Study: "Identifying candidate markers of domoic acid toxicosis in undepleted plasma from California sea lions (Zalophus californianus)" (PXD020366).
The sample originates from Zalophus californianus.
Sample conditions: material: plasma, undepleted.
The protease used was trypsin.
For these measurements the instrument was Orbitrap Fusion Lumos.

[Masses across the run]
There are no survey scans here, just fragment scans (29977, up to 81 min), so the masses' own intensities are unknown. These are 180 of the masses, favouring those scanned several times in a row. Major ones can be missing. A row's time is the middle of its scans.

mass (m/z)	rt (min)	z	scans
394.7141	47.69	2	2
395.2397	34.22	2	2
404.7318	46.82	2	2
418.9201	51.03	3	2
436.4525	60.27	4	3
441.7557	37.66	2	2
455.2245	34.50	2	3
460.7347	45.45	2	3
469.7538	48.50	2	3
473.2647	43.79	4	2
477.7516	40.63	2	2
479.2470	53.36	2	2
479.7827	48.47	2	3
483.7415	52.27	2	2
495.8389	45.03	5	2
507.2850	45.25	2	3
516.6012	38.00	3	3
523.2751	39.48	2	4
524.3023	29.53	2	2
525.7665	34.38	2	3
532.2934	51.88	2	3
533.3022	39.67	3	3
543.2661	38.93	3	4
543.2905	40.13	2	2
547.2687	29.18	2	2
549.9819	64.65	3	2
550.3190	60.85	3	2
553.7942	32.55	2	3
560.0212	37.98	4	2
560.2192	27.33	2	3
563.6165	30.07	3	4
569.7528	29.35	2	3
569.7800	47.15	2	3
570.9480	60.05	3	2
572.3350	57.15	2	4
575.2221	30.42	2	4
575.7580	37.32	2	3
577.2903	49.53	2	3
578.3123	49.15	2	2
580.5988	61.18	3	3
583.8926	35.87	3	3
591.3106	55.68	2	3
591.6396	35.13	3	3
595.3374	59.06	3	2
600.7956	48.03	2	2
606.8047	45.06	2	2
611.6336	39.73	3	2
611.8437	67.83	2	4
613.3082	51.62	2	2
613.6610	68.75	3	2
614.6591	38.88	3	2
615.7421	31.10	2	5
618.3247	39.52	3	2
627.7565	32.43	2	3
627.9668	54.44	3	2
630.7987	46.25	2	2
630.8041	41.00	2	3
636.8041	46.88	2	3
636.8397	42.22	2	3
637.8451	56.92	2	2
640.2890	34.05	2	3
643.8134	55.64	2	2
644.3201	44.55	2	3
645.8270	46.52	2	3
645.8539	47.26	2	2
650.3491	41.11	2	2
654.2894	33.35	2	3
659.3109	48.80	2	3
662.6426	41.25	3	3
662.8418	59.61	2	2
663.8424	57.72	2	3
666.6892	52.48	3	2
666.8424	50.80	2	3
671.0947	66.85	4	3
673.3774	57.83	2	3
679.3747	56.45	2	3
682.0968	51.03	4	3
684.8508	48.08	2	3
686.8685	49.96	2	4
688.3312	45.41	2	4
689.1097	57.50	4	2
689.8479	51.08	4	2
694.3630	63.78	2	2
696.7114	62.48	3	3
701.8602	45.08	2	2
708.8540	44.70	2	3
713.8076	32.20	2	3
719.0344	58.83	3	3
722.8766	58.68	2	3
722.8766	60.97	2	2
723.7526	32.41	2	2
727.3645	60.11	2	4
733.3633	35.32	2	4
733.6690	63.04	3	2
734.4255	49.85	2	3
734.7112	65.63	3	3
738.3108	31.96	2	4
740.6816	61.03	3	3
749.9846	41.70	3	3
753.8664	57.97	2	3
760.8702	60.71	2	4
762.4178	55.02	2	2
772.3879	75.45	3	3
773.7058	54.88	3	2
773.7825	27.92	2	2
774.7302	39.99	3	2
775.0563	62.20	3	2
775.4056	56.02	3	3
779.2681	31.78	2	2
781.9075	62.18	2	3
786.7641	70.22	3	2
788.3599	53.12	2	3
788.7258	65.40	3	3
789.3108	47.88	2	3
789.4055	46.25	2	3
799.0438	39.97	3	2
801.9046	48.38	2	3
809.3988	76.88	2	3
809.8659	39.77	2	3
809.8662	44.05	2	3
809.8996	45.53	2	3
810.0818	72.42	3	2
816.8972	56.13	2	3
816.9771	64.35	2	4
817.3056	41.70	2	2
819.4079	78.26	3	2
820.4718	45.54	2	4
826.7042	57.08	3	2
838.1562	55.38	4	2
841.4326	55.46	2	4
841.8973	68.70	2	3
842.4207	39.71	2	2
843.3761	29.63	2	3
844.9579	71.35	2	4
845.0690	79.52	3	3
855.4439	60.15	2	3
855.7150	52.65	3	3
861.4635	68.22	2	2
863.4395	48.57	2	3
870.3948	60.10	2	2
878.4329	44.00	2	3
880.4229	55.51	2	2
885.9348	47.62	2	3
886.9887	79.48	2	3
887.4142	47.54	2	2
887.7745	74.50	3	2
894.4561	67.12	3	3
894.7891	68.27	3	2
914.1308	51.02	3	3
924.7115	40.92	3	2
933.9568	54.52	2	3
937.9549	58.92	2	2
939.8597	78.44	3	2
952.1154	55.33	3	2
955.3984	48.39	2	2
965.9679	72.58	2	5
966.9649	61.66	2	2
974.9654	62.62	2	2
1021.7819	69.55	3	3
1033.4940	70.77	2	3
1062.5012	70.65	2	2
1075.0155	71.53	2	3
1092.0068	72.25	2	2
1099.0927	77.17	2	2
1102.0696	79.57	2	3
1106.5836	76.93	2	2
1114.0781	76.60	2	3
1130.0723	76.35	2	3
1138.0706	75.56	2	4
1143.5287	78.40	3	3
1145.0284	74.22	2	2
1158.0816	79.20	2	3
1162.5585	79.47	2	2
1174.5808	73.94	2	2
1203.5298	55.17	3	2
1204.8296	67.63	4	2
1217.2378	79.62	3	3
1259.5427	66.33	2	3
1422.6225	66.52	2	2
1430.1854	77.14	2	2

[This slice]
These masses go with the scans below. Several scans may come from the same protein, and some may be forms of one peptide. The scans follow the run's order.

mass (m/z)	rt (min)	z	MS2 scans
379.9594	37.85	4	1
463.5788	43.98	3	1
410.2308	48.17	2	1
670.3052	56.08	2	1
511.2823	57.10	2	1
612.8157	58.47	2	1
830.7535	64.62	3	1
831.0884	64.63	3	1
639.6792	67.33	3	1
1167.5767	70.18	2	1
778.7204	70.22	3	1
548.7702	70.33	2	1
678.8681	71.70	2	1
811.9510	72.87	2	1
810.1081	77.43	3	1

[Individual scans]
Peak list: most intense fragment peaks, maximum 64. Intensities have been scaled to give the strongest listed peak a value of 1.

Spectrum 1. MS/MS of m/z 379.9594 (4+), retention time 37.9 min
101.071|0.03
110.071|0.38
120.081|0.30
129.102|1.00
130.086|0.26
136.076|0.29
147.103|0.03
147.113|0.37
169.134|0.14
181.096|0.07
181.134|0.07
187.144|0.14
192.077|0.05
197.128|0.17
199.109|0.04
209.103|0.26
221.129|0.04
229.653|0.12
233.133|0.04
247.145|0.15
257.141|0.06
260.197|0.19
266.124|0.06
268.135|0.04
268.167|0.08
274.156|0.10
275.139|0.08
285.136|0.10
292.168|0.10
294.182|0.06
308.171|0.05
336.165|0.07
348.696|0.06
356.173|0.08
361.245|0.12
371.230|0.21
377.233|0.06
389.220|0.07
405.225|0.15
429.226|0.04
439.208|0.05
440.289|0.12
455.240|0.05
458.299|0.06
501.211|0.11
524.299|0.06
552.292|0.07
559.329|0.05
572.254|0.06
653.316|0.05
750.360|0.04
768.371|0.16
Fragment annotation: Imm-H (110.07) | Imm-F (120.08) | y1-H2O (129.10) | y1-NH3 (130.09) | Imm-Y (136.08) | y1 (147.11) | int PV-CO (169.13) | int PT-H2O (181.10) | int PV (197.13) | int PT (199.11) | int AH (209.10) | y4++ (229.65) | int HF-CO (257.14) | y2 (260.20) | int PVA (268.17) | b2-H2O (274.16) | b2-NH3 (275.14) | int HF (285.14) | b2 (292.17) | int VAH (308.17) | b6++ (348.70) | int AHF (356.17) | y3 (361.25) | b3 (389.22) | int PVAH (405.23) | y4-H2O (440.29) | int VAHF (455.24) | y4 (458.30) | int HFTD (501.21) | int PVAHF (552.29) | b5 (559.33)
Possible identities:
1. KYPVAHFTDPTLK 0.99
From: Plasma protease C1 inhibitor (SERPING1, A0A6J2BVP3)

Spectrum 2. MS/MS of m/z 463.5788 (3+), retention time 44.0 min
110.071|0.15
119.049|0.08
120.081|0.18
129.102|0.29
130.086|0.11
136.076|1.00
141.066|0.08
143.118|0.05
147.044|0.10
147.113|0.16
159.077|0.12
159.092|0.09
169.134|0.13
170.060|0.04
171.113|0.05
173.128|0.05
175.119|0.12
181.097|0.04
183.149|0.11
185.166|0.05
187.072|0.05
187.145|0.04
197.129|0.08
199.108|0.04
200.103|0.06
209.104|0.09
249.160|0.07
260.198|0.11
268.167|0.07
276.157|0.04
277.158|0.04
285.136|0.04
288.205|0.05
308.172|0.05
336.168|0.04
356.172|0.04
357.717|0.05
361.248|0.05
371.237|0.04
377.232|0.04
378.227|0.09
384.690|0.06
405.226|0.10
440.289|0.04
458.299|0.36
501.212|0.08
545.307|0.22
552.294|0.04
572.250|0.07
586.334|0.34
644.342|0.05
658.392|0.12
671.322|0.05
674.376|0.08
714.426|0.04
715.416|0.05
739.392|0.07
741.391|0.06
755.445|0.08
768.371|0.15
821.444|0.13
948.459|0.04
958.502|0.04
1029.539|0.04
Compared with scan 1, this peptide measures about 128.09 Da lighter. Recurring here: that scan's y1, y2, y3 and y4.
Fragment annotation: Imm-H (110.07) | Imm-F (120.08) | y1-H2O (129.10) | y1-NH3 (130.09) | Imm-Y (136.08) | y1 (147.11) | y2 (260.20) | int PVA (268.17) | int VAH (308.17) | int AHF (356.17) | y3 (361.25) | int PVAH (405.23) | y4-H2O (440.29) | y4 (458.30) | int HFTD (501.21) | int PVAHF (552.29) | y6 (674.38) | y7 (821.44) | y8 (958.50) | y9 (1029.54)
Possible identities:
1. YPVAHFTDPTLK 0.99
From: Plasma protease C1 inhibitor (SERPING1, A0A6J2BVP3)

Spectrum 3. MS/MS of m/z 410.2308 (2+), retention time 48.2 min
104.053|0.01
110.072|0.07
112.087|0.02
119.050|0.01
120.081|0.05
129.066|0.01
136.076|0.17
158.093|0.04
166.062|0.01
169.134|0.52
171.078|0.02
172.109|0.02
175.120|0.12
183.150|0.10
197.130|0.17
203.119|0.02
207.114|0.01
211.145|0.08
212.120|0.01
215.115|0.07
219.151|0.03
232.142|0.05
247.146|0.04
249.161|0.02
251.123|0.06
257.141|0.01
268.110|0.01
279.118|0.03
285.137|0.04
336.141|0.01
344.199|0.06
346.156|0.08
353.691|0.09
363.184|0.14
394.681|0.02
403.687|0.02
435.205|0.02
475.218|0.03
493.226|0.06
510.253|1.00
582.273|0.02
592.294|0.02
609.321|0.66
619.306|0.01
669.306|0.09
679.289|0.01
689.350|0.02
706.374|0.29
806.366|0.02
Fragment annotation: Imm-M (104.05) | Imm-R-NH3 (112.09) | Imm-F (120.08) | y1-NH3 (158.09) | int PV-CO (169.13) | y1 (175.12) | a2 (183.15) | int PV (197.13) | b2 (211.15) | y2-NH3 (215.12) | int VF-CO (219.15) | y2 (232.14) | int VF (247.15) | int FM-CO (251.12) | int FM (279.12) | int FMG (336.14) | int PVF (344.20) | y3-NH3 (346.16) | y6++ (353.69) | y3 (363.18) | y4-NH3 (493.23) | y4 (510.25) | y5-NH3 (592.29) | y5 (609.32) | y6-NH3 (689.35) | y6 (706.37)
Possible identities:
1. LPVFMGR 0.99
From: Plasma protease C1 inhibitor (SERPING1, A0A6J2BVP3)
Likely co-fragmented peptide: YIFHSFMER/3 at m/z 410.53, with y3 (435.21) | y4 (582.27) | y5 (669.31) | y6 (806.37)

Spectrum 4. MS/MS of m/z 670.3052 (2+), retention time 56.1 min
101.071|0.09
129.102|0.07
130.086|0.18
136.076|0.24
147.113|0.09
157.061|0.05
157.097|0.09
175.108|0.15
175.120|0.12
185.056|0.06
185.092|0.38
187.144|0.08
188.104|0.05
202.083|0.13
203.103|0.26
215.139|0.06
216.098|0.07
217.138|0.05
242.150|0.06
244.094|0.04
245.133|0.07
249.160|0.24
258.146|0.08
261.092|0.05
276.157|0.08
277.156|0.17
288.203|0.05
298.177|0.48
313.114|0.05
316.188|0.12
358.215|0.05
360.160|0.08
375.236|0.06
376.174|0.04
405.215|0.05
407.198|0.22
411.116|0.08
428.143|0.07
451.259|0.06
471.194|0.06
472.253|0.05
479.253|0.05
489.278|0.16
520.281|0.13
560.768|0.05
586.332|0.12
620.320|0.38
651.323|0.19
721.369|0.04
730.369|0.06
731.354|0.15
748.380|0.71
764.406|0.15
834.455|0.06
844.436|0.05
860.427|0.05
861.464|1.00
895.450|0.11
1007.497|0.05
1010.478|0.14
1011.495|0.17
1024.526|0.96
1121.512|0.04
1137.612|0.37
Fragment annotation: Imm-Q (101.07) | y1-H2O (129.10) | y1-NH3 (130.09) | y1 (147.11) | b2-NH3 (185.06) | b2 (202.08) | y2-H2O (258.15) | y2 (276.16) | b3-NH3 (313.11) | y3 (407.20) | b4-NH3 (428.14) | y4 (520.28) | y9-H2O++ (560.77) | y5 (651.32) | y6 (764.41) | y7 (895.45) | y8 (1010.48) | y9-NH3 (1121.51)
Possible identities:
1. SNQDMLMIMEK 0.99
From: Plasma protease C1 inhibitor (SERPING1, A0A6J2BVP3)

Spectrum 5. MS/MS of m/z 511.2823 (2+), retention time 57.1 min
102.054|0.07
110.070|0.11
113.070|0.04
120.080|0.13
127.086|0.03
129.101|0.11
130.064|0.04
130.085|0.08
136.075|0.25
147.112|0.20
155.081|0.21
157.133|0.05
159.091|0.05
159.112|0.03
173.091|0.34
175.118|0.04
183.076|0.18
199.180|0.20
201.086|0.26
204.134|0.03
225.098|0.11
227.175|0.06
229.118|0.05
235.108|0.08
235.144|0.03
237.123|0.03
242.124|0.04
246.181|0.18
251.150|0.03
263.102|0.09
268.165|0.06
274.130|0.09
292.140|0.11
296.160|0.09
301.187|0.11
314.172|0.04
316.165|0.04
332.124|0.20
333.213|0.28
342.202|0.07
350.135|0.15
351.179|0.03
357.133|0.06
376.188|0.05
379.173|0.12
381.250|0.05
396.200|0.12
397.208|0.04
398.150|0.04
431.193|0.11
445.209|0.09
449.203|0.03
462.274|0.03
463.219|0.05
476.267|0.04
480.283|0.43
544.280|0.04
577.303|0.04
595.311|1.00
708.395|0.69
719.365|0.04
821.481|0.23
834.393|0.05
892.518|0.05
Fragment annotation: a1 (102.05) | Imm-F (120.08) | y1-H2O (129.10) | y1-NH3 (130.09) | y1 (147.11) | a2 (173.09) | b2-H2O (183.08) | int LI-CO (199.18) | b2 (201.09) | int LI (227.18) | int ID (229.12) | int FS (235.11) | y2 (246.18) | int DF (263.10) | b3-H2O (296.16) | b3 (314.17) | int DFS-H2O (332.12) | y3 (333.21) | int LID (342.20) | int DFS (350.14) | int IDF (376.19) | int DFSV (449.20) | y4-H2O (462.27) | int IDFS (463.22) | y4 (480.28) | y5-H2O (577.30) | y5 (595.31) | y6 (708.40) | y7 (821.48) | y8 (892.52)
Possible identities:
1. EALIDFSVK 0.99
From: Plasma protease C1 inhibitor (SERPING1, A0A6J2BVP3)

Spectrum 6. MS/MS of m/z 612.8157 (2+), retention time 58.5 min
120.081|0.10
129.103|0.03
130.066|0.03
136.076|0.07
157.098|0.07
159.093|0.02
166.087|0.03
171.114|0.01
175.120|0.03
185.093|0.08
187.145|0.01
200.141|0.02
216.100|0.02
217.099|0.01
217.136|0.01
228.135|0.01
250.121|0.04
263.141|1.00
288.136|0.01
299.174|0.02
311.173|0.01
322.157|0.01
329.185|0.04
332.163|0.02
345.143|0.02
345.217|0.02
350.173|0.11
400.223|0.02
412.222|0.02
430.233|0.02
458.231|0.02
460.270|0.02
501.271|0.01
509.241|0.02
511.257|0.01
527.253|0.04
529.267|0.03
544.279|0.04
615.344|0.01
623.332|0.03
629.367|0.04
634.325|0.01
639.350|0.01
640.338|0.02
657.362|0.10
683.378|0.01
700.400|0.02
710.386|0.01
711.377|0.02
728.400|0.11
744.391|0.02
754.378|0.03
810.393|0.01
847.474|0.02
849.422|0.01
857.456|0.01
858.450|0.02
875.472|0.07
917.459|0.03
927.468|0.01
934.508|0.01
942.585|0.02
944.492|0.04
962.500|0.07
Fragment annotation: Imm-F (120.08) | int SP-CO (157.10) | y1 (166.09) | int SP (185.09) | b2 (200.14) | int TN (216.10) | int NI (228.14) | y2 (263.14) | int NIA (299.17) | b3-H2O (311.17) | b3 (329.19) | y3-H2O (332.16) | int ETN (345.14) | y3 (350.17) | int TNIA (400.22) | b4-H2O (412.22) | b4 (430.23) | int ETNI (458.23) | b5-NH3 (527.25) | b5 (544.28) | a6 (629.37) | b6-H2O (639.35) | b6-NH3 (640.34) | b6 (657.36) | a7 (700.40) | b7-H2O (710.39) | b7-NH3 (711.38) | b7 (728.40) | a8 (847.47) | b8-H2O (857.46) | b8 (875.47) | a9 (934.51) | b9-H2O (944.49) | b9 (962.50)
Possible identities:
1. KAETNIAFSPF 0.99
From: Plasma protease C1 inhibitor (SERPING1, A0A6J2BVP3)

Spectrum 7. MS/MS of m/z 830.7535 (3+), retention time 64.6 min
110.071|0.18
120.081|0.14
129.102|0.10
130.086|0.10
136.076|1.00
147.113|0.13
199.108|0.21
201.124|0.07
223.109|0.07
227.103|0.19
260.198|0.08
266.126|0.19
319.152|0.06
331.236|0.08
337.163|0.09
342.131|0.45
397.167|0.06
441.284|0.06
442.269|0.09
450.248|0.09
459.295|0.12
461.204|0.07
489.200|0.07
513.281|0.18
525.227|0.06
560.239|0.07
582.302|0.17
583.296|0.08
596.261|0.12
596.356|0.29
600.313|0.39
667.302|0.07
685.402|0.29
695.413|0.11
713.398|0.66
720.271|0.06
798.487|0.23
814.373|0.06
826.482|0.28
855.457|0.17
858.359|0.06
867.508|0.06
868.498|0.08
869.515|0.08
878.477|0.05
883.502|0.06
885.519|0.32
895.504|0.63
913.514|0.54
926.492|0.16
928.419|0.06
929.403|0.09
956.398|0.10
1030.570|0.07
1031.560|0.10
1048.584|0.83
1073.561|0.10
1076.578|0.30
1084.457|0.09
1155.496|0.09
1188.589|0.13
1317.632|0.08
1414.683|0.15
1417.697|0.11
Fragment annotation: Imm-H (110.07) | Imm-F (120.08) | y1-H2O (129.10) | y1-NH3 (130.09) | Imm-Y (136.08) | y1 (147.11) | int PE-CO (199.11) | int SL (201.12) | int PE (227.10) | y2 (260.20) | int HQ (266.13) | y3 (331.24) | int HQA (337.16) | int PED (342.13) | int C(cam)VH (397.17) | y4-H2O (441.28) | y4-NH3 (442.27) | int HQAL (450.25) | y4 (459.30) | int PEDF (489.20) | b4 (513.28) | int C(cam)VHQ (525.23) | int PEDFA (560.24) | b5-H2O (582.30) | y5 (596.36) | b5 (600.31) | a6 (685.40) | b6 (713.40) | int PEDFAC(cam) (720.27) | a7 (798.49) | b7 (826.48) | y7 (855.46) | a8 (885.52) | b8-H2O (895.50) | b8 (913.51) | y8 (926.49) | a9 (1048.58) | y9 (1073.56) | b9 (1076.58) | y10 (1188.59) | y11 (1317.63) | y12 (1414.68) | b12 (1417.70)
Possible identities:
1. RNLESLLSYPEDFAC(cam)VHQALK 0.99
From: Plasma protease C1 inhibitor (SERPING1, A0A6J2BVP3)

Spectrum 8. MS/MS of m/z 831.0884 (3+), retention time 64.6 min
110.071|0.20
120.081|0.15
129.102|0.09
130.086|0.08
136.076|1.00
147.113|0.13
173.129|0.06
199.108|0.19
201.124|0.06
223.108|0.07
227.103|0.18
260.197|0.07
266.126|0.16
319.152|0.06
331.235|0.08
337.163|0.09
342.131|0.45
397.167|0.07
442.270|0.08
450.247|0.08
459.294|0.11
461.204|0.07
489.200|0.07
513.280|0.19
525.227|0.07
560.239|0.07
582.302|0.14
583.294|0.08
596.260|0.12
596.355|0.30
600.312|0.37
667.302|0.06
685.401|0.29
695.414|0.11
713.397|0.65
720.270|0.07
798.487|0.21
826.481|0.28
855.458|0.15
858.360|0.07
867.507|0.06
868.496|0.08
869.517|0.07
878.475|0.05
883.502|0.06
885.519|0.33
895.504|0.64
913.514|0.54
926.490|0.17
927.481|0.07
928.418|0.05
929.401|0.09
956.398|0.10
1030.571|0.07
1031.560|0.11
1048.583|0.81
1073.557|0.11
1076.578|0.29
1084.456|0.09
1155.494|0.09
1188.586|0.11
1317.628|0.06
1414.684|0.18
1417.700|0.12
Fragment annotation: Imm-H (110.07) | Imm-F (120.08) | y1-H2O (129.10) | y1-NH3 (130.09) | Imm-Y (136.08) | y1 (147.11) | int SL-CO (173.13) | int PE-CO (199.11) | int SL (201.12) | int PE (227.10) | y2 (260.20) | int HQ (266.13) | y3 (331.24) | int HQA (337.16) | int PED (342.13) | int C(cam)VH (397.17) | y4-NH3 (442.27) | int HQAL (450.25) | y4 (459.29) | int PEDF (489.20) | b4 (513.28) | int C(cam)VHQ (525.23) | int PEDFA (560.24) | b5-H2O (582.30) | y5 (596.36) | b5 (600.31) | a6 (685.40) | b6 (713.40) | int PEDFAC(cam) (720.27) | a7 (798.49) | b7 (826.48) | y7 (855.46) | a8 (885.52) | b8-H2O (895.50) | b8 (913.51) | y8 (926.49) | a9 (1048.58) | y9 (1073.56) | b9 (1076.58) | y10 (1188.59) | y11 (1317.63) | y12 (1414.68) | b12 (1417.70)
Possible identities:
1. RNLESLLSYPEDFAC(cam)VHQALK selected as M+1 0.99
From: Plasma protease C1 inhibitor (SERPING1, A0A6J2BVP3)

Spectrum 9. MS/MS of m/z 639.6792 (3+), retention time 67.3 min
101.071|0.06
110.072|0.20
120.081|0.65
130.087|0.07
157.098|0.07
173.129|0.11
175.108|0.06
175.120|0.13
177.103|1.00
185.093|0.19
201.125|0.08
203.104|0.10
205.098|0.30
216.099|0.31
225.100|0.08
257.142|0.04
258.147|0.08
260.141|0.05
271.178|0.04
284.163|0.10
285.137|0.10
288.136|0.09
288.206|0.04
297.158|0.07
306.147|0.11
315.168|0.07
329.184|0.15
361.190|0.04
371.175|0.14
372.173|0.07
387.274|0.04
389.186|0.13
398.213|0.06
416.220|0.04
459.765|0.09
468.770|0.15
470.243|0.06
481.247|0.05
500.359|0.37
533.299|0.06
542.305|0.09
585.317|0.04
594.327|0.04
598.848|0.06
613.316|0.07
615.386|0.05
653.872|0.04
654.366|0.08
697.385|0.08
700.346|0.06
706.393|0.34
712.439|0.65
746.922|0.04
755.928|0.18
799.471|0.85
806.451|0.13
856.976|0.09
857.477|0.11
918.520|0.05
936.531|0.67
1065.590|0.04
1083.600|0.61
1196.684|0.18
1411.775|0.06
Fragment annotation: Imm-Q (101.07) | Imm-H (110.07) | Imm-F (120.08) | int SP-CO (157.10) | int TV-CO (173.13) | int TT-CO (175.11) | y1 (175.12) | a2 (177.10) | int SP (185.09) | int TV (201.13) | int TT (203.10) | b2 (205.10) | int SQ (216.10) | int HS (225.10) | int FH-CO (257.14) | y2-NH3 (271.18) | int FH (285.14) | b3-H2O (288.14) | y2 (288.21) | int VSQ-H2O (297.16) | b3 (306.15) | int VSQ (315.17) | int SQI (329.18) | y3 (387.27) | b4-H2O (389.19) | int TVSQ (416.22) | y8-H2O++ (459.77) | y8++ (468.77) | y4 (500.36) | y9-H2O++ (533.30) | y9++ (542.31) | y10++ (598.85) | y5 (615.39) | y11-H2O++ (653.87) | y11-NH3++ (654.37) | y12-H2O++ (697.39) | b13-H2O++ (700.35) | y12++ (706.39) | y6 (712.44) | y13-H2O++ (746.92) | y13++ (755.93) | y7 (799.47) | y14++ (806.45) | y15++ (856.98) | y15++ 13C (857.48) | y8-H2O (918.52) | y8 (936.53) | y9-H2O (1065.59) | y9 (1083.60) | y10 (1196.68) | y12 (1411.78)
Possible identities:
1. GFTTVSQIFHSPDLVIR 0.99
From: Plasma protease C1 inhibitor (SERPING1, A0A6J2BVP3)

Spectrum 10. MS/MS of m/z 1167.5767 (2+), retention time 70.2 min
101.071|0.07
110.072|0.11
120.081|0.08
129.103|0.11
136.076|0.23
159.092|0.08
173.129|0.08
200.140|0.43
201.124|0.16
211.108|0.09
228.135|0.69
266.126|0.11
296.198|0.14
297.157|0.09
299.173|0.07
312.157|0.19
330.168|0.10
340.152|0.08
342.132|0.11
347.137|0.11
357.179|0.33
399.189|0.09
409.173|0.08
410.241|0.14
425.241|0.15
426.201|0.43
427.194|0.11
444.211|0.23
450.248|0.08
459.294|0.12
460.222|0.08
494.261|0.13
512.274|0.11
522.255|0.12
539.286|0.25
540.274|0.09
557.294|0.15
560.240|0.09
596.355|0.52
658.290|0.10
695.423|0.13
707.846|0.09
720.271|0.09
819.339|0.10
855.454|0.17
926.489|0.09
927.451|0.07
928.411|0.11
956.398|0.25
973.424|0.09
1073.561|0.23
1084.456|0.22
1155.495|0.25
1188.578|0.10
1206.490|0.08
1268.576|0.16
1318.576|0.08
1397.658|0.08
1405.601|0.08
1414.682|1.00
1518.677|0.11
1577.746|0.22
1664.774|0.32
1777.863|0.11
Relative to scan 7, the neutral mass is about 156.10 Da lighter. Recurring here: scan 7's y4, y5, y7, y8, y9, y10 and y12. Moved by the same mass: scan 7's b4 to 357.18 (b3 here), b5 to 444.21 (b4 here), b6 to 557.29 (b5 here).
Fragment annotation: Imm-Q (101.07) | Imm-H (110.07) | Imm-F (120.08) | y1-H2O (129.10) | Imm-Y (136.08) | int SL-CO (173.13) | a2 (200.14) | int SL (201.12) | b2-NH3 (211.11) | b2 (228.14) | int HQ (266.13) | int LES-H2O (312.16) | int LES (330.17) | b3-NH3 (340.15) | int PED (342.13) | b3 (357.18) | b4-H2O (426.20) | b4 (444.21) | int HQAL (450.25) | y4 (459.29) | b5-H2O (539.29) | b5-NH3 (540.27) | b5 (557.29) | int PEDFA (560.24) | y5 (596.36) | y6 (695.42) | y12++ (707.85) | int PEDFAC(cam) (720.27) | y7 (855.45) | y8 (926.49) | y9 (1073.56) | y10 (1188.58) | y12-NH3 (1397.66) | y12 (1414.68) | y13 (1577.75) | y14 (1664.77) | y15 (1777.86)
Possible identities:
1. NLESLLSYPEDFAC(cam)VHQALK 0.99
From: Plasma protease C1 inhibitor (SERPING1, A0A6J2BVP3)

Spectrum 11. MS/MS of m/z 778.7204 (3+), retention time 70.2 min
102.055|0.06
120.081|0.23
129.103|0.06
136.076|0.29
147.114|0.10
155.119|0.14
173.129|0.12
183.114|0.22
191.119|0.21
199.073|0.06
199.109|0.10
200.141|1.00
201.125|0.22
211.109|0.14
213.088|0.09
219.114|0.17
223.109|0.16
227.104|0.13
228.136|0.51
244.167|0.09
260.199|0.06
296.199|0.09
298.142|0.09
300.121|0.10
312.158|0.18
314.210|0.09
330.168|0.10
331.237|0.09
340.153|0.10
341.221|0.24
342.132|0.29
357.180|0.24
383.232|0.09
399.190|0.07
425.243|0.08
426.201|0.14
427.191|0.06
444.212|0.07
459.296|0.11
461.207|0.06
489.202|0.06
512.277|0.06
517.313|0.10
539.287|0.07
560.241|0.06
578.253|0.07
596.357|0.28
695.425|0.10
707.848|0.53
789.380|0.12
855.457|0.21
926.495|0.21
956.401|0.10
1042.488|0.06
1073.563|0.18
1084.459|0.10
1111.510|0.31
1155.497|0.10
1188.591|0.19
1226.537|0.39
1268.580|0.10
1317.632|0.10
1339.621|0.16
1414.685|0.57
Same neutral mass as scan 10, in a different charge state and at about the same time. The peaks in common include scan 10's y5, y6, y7, y8, y9, y10, y12 and y12++.
Fragment annotation: Imm-E (102.06) | Imm-F (120.08) | y1-H2O (129.10) | Imm-Y (136.08) | y1 (147.11) | int SL-CO (173.13) | int SL-H2O (183.11) | int FA-CO (191.12) | int PE-CO (199.11) | a2 (200.14) | int SL (201.13) | b2-NH3 (211.11) | int FA (219.11) | int PE (227.10) | b2 (228.14) | y2 (260.20) | int LES-H2O (312.16) | y3-NH3 (314.21) | int LES (330.17) | y3 (331.24) | b3-NH3 (340.15) | int PED (342.13) | b3 (357.18) | b4-H2O (426.20) | b4 (444.21) | y4 (459.30) | int PEDF (489.20) | b5-H2O (539.29) | int PEDFA (560.24) | y5 (596.36) | y6 (695.43) | y12++ (707.85) | y13++ (789.38) | y7 (855.46) | y8 (926.50) | y9 (1073.56) | y10 (1188.59) | y11 (1317.63) | y12 (1414.69)
Possible identities:
1. NLESLLSYPEDFAC(cam)VHQALK 0.99
From: Plasma protease C1 inhibitor (SERPING1, A0A6J2BVP3)

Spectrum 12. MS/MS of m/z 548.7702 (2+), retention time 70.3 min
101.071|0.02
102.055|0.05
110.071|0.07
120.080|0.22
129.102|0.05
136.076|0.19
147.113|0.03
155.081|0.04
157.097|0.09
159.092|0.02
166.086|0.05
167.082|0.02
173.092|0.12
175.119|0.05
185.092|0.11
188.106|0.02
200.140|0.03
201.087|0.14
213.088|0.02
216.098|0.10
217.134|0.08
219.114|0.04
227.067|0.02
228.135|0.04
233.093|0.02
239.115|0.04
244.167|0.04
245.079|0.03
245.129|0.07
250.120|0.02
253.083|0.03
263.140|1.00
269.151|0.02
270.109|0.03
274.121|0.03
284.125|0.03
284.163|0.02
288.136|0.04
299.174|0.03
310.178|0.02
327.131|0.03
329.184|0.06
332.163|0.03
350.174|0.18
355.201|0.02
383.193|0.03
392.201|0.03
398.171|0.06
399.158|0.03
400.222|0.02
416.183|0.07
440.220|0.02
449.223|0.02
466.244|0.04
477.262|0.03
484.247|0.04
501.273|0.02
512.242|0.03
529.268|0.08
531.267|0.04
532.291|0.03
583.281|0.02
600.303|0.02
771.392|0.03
Relative to scan 6, this peptide measures about 128.09 Da lighter. Shared peaks include that scan's y1, y2 and y3. Shifted by that mass: scan 6's b3 to 201.09 (b2 here), b5 to 416.18 (b4 here), b6 to 529.27 (b5 here), b7 to 600.30 (b6 here).
Fragment annotation: Imm-E (102.06) | Imm-F (120.08) | int SP-CO (157.10) | y1 (166.09) | int SP-H2O (167.08) | a2 (173.09) | int SP (185.09) | int TN-CO (188.11) | int NI-CO (200.14) | b2 (201.09) | int TN (216.10) | int AF (219.11) | int NI (228.14) | y2-H2O (245.13) | y2 (263.14) | b3-H2O (284.13) | int NIA (299.17) | int TNI (329.18) | y3-H2O (332.16) | y3 (350.17) | b4-H2O (398.17) | b4-NH3 (399.16) | int TNIA (400.22) | b4 (416.18) | a5 (501.27) | b5-NH3 (512.24) | b5 (529.27) | b6-NH3 (583.28) | b6 (600.30)
Possible identities:
1. AETNIAFSPF 0.99
From: Plasma protease C1 inhibitor (SERPING1, A0A6J2BVP3)

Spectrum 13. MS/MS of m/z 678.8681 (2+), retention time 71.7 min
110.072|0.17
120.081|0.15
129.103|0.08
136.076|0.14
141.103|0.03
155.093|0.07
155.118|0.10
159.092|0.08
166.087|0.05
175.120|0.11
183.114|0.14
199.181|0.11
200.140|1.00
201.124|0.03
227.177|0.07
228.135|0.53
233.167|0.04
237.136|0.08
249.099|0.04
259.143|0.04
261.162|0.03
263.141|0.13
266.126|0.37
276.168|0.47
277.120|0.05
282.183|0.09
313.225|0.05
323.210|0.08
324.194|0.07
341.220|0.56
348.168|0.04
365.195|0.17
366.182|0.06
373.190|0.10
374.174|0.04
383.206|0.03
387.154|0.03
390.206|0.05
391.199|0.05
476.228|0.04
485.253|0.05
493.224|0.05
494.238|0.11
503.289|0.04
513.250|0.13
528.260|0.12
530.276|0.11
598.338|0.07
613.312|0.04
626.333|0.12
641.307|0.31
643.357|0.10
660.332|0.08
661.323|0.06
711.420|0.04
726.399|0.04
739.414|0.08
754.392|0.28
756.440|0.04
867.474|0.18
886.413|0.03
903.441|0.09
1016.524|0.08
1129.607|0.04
Fragment annotation: Imm-H (110.07) | Imm-F (120.08) | y1 (166.09) | int LL-CO (199.18) | a2 (200.14) | int LL (227.18) | b2 (228.14) | int LF-CO (233.17) | int VH (237.14) | int LF (261.16) | y2 (263.14) | int HQ (266.13) | int FE (277.12) | a3 (313.23) | b3-H2O (323.21) | b3-NH3 (324.19) | b3 (341.22) | int EVH-H2O (348.17) | int VHQ (365.20) | int EVH (366.18) | y3-H2O (373.19) | y3-NH3 (374.17) | int LFE (390.21) | y3 (391.20) | int EVHQ (494.24) | int LLFE (503.29) | int FEVH (513.25) | y4 (528.26) | y7-NH3 (886.41) | y7 (903.44) | y8 (1016.52) | y9 (1129.61)
Possible identities:
1. NLLLFEVHQPF 0.99
From: Plasma protease C1 inhibitor (SERPING1, A0A6J2BVP3)

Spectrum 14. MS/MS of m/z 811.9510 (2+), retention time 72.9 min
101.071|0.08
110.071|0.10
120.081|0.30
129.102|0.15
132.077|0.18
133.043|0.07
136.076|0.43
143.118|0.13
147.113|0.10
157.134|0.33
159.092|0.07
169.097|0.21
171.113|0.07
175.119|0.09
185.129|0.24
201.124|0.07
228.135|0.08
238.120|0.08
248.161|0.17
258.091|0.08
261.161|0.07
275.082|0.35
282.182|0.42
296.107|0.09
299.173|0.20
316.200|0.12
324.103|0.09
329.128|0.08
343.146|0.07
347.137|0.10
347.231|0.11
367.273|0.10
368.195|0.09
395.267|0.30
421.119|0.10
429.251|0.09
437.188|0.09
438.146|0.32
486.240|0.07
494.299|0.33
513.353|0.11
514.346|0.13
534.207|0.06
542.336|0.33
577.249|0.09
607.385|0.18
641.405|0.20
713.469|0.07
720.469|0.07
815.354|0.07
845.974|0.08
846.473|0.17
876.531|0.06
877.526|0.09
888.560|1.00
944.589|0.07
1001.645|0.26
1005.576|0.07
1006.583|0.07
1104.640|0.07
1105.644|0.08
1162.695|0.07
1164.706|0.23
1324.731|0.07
Fragment annotation: Imm-F (120.08) | y1-H2O (129.10) | Imm-C(cam) (133.04) | Imm-Y (136.08) | y1 (147.11) | a2 (157.13) | int PA (169.10) | b2 (185.13) | int VT (201.12) | int LN (228.14) | y2 (248.16) | int IF (261.16) | int NC(cam) (275.08) | int LPA (282.18) | int C(cam)Y-CO (296.11) | b3 (299.17) | int C(cam)Y (324.10) | y3 (347.23) | int LPAI (395.27) | int C(cam)YL (437.19) | int NC(cam)Y (438.15) | y4 (494.30) | int PAIIF (542.34) | y5 (607.39) | int PAIIFV (641.41) | y6 (720.47) | y8 (888.56) | y9 (1001.65) | y10 (1164.71) | y11 (1324.73)
Possible identities:
1. ALNC(cam)YLPAIIFVTK 0.99
From: C-C motif chemokine (CCL16, A0A6J2FQL5)

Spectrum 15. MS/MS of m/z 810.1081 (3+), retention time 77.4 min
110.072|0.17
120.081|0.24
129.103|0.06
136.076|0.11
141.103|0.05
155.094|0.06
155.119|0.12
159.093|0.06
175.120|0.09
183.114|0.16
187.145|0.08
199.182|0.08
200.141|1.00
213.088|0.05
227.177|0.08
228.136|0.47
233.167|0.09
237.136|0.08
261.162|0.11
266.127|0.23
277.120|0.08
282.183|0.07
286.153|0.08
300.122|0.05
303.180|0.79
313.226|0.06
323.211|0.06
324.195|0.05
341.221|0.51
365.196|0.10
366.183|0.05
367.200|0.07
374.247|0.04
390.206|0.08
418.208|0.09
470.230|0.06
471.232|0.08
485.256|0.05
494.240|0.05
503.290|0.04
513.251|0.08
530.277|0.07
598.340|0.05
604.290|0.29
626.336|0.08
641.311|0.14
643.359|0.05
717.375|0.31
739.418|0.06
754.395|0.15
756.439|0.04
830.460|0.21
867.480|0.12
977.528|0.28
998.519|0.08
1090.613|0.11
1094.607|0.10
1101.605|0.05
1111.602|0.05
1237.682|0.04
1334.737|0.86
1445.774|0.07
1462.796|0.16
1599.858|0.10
Against scan 13, this peptide measures about 1071.58 Da heavier. The peaks in common include that scan's b2 and b3. Moved by the same mass: that scan's y1 to 1237.68 (y9 here), y2 to 1334.74 (y10 here), y3 to 1462.80 (y11 here), y4 to 1599.86 (y12 here).
Fragment annotation: Imm-H (110.07) | Imm-F (120.08) | Imm-W (159.09) | y1 (175.12) | int LL-CO (199.18) | a2 (200.14) | int LL (227.18) | b2 (228.14) | int LF-CO (233.17) | int VH (237.14) | int LF (261.16) | int HQ (266.13) | int FE (277.12) | y2-NH3 (286.15) | y2 (303.18) | a3 (313.23) | b3-H2O (323.21) | b3-NH3 (324.20) | b3 (341.22) | int VHQ (365.20) | int EVH (366.18) | int LLF (374.25) | int LFE (390.21) | y3 (418.21) | int EVHQ (494.24) | int LLFE (503.29) | int FEVH (513.25) | y4 (604.29) | y5 (717.38) | y6 (830.46) | y7 (977.53) | y8 (1090.61) | b9 (1094.61) | y9 (1237.68) | y10 (1334.74) | y11-NH3 (1445.77) | y11 (1462.80) | y12 (1599.86)
Possible identities:
1. NLLLFEVHQPFLFLLWDQR 0.99
From: Plasma protease C1 inhibitor (SERPING1, A0A6J2BVP3)

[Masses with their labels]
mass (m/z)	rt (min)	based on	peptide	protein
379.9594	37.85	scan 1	KYPVAHFTDPTLK	SERPING1
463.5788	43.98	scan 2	YPVAHFTDPTLK	SERPING1
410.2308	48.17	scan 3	LPVFMGR	SERPING1
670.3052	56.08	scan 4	SNQDMLMIMEK	SERPING1
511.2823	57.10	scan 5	EALIDFSVK	SERPING1
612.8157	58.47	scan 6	KAETNIAFSPF	SERPING1
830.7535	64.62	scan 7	RNLESLLSYPEDFAC(cam)VHQALK	SERPING1
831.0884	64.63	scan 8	RNLESLLSYPEDFAC(cam)VHQALK selected as M+1	SERPING1
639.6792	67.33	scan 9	GFTTVSQIFHSPDLVIR	SERPING1
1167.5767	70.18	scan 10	NLESLLSYPEDFAC(cam)VHQALK	SERPING1
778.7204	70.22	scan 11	NLESLLSYPEDFAC(cam)VHQALK	SERPING1
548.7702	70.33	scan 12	AETNIAFSPF	SERPING1
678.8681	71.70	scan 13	NLLLFEVHQPF	SERPING1
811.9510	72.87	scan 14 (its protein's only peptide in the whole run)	ALNC(cam)YLPAIIFVTK	CCL16 (rests on one peptide)
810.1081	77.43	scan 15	NLLLFEVHQPFLFLLWDQR	SERPING1

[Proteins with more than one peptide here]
- Scans 1, 2, 3, 4, 5, 6, 7, 8, 9, 10, 11, 12, 13 and 15: 12 peptides of Plasma protease C1 inhibitor (SERPING1, A0A6J2BVP3). These scans cover residues 120-128, 138-148, 167-187, 193-209, 305-317, 381-391, 443-461 and 464-470 of its 476 residues.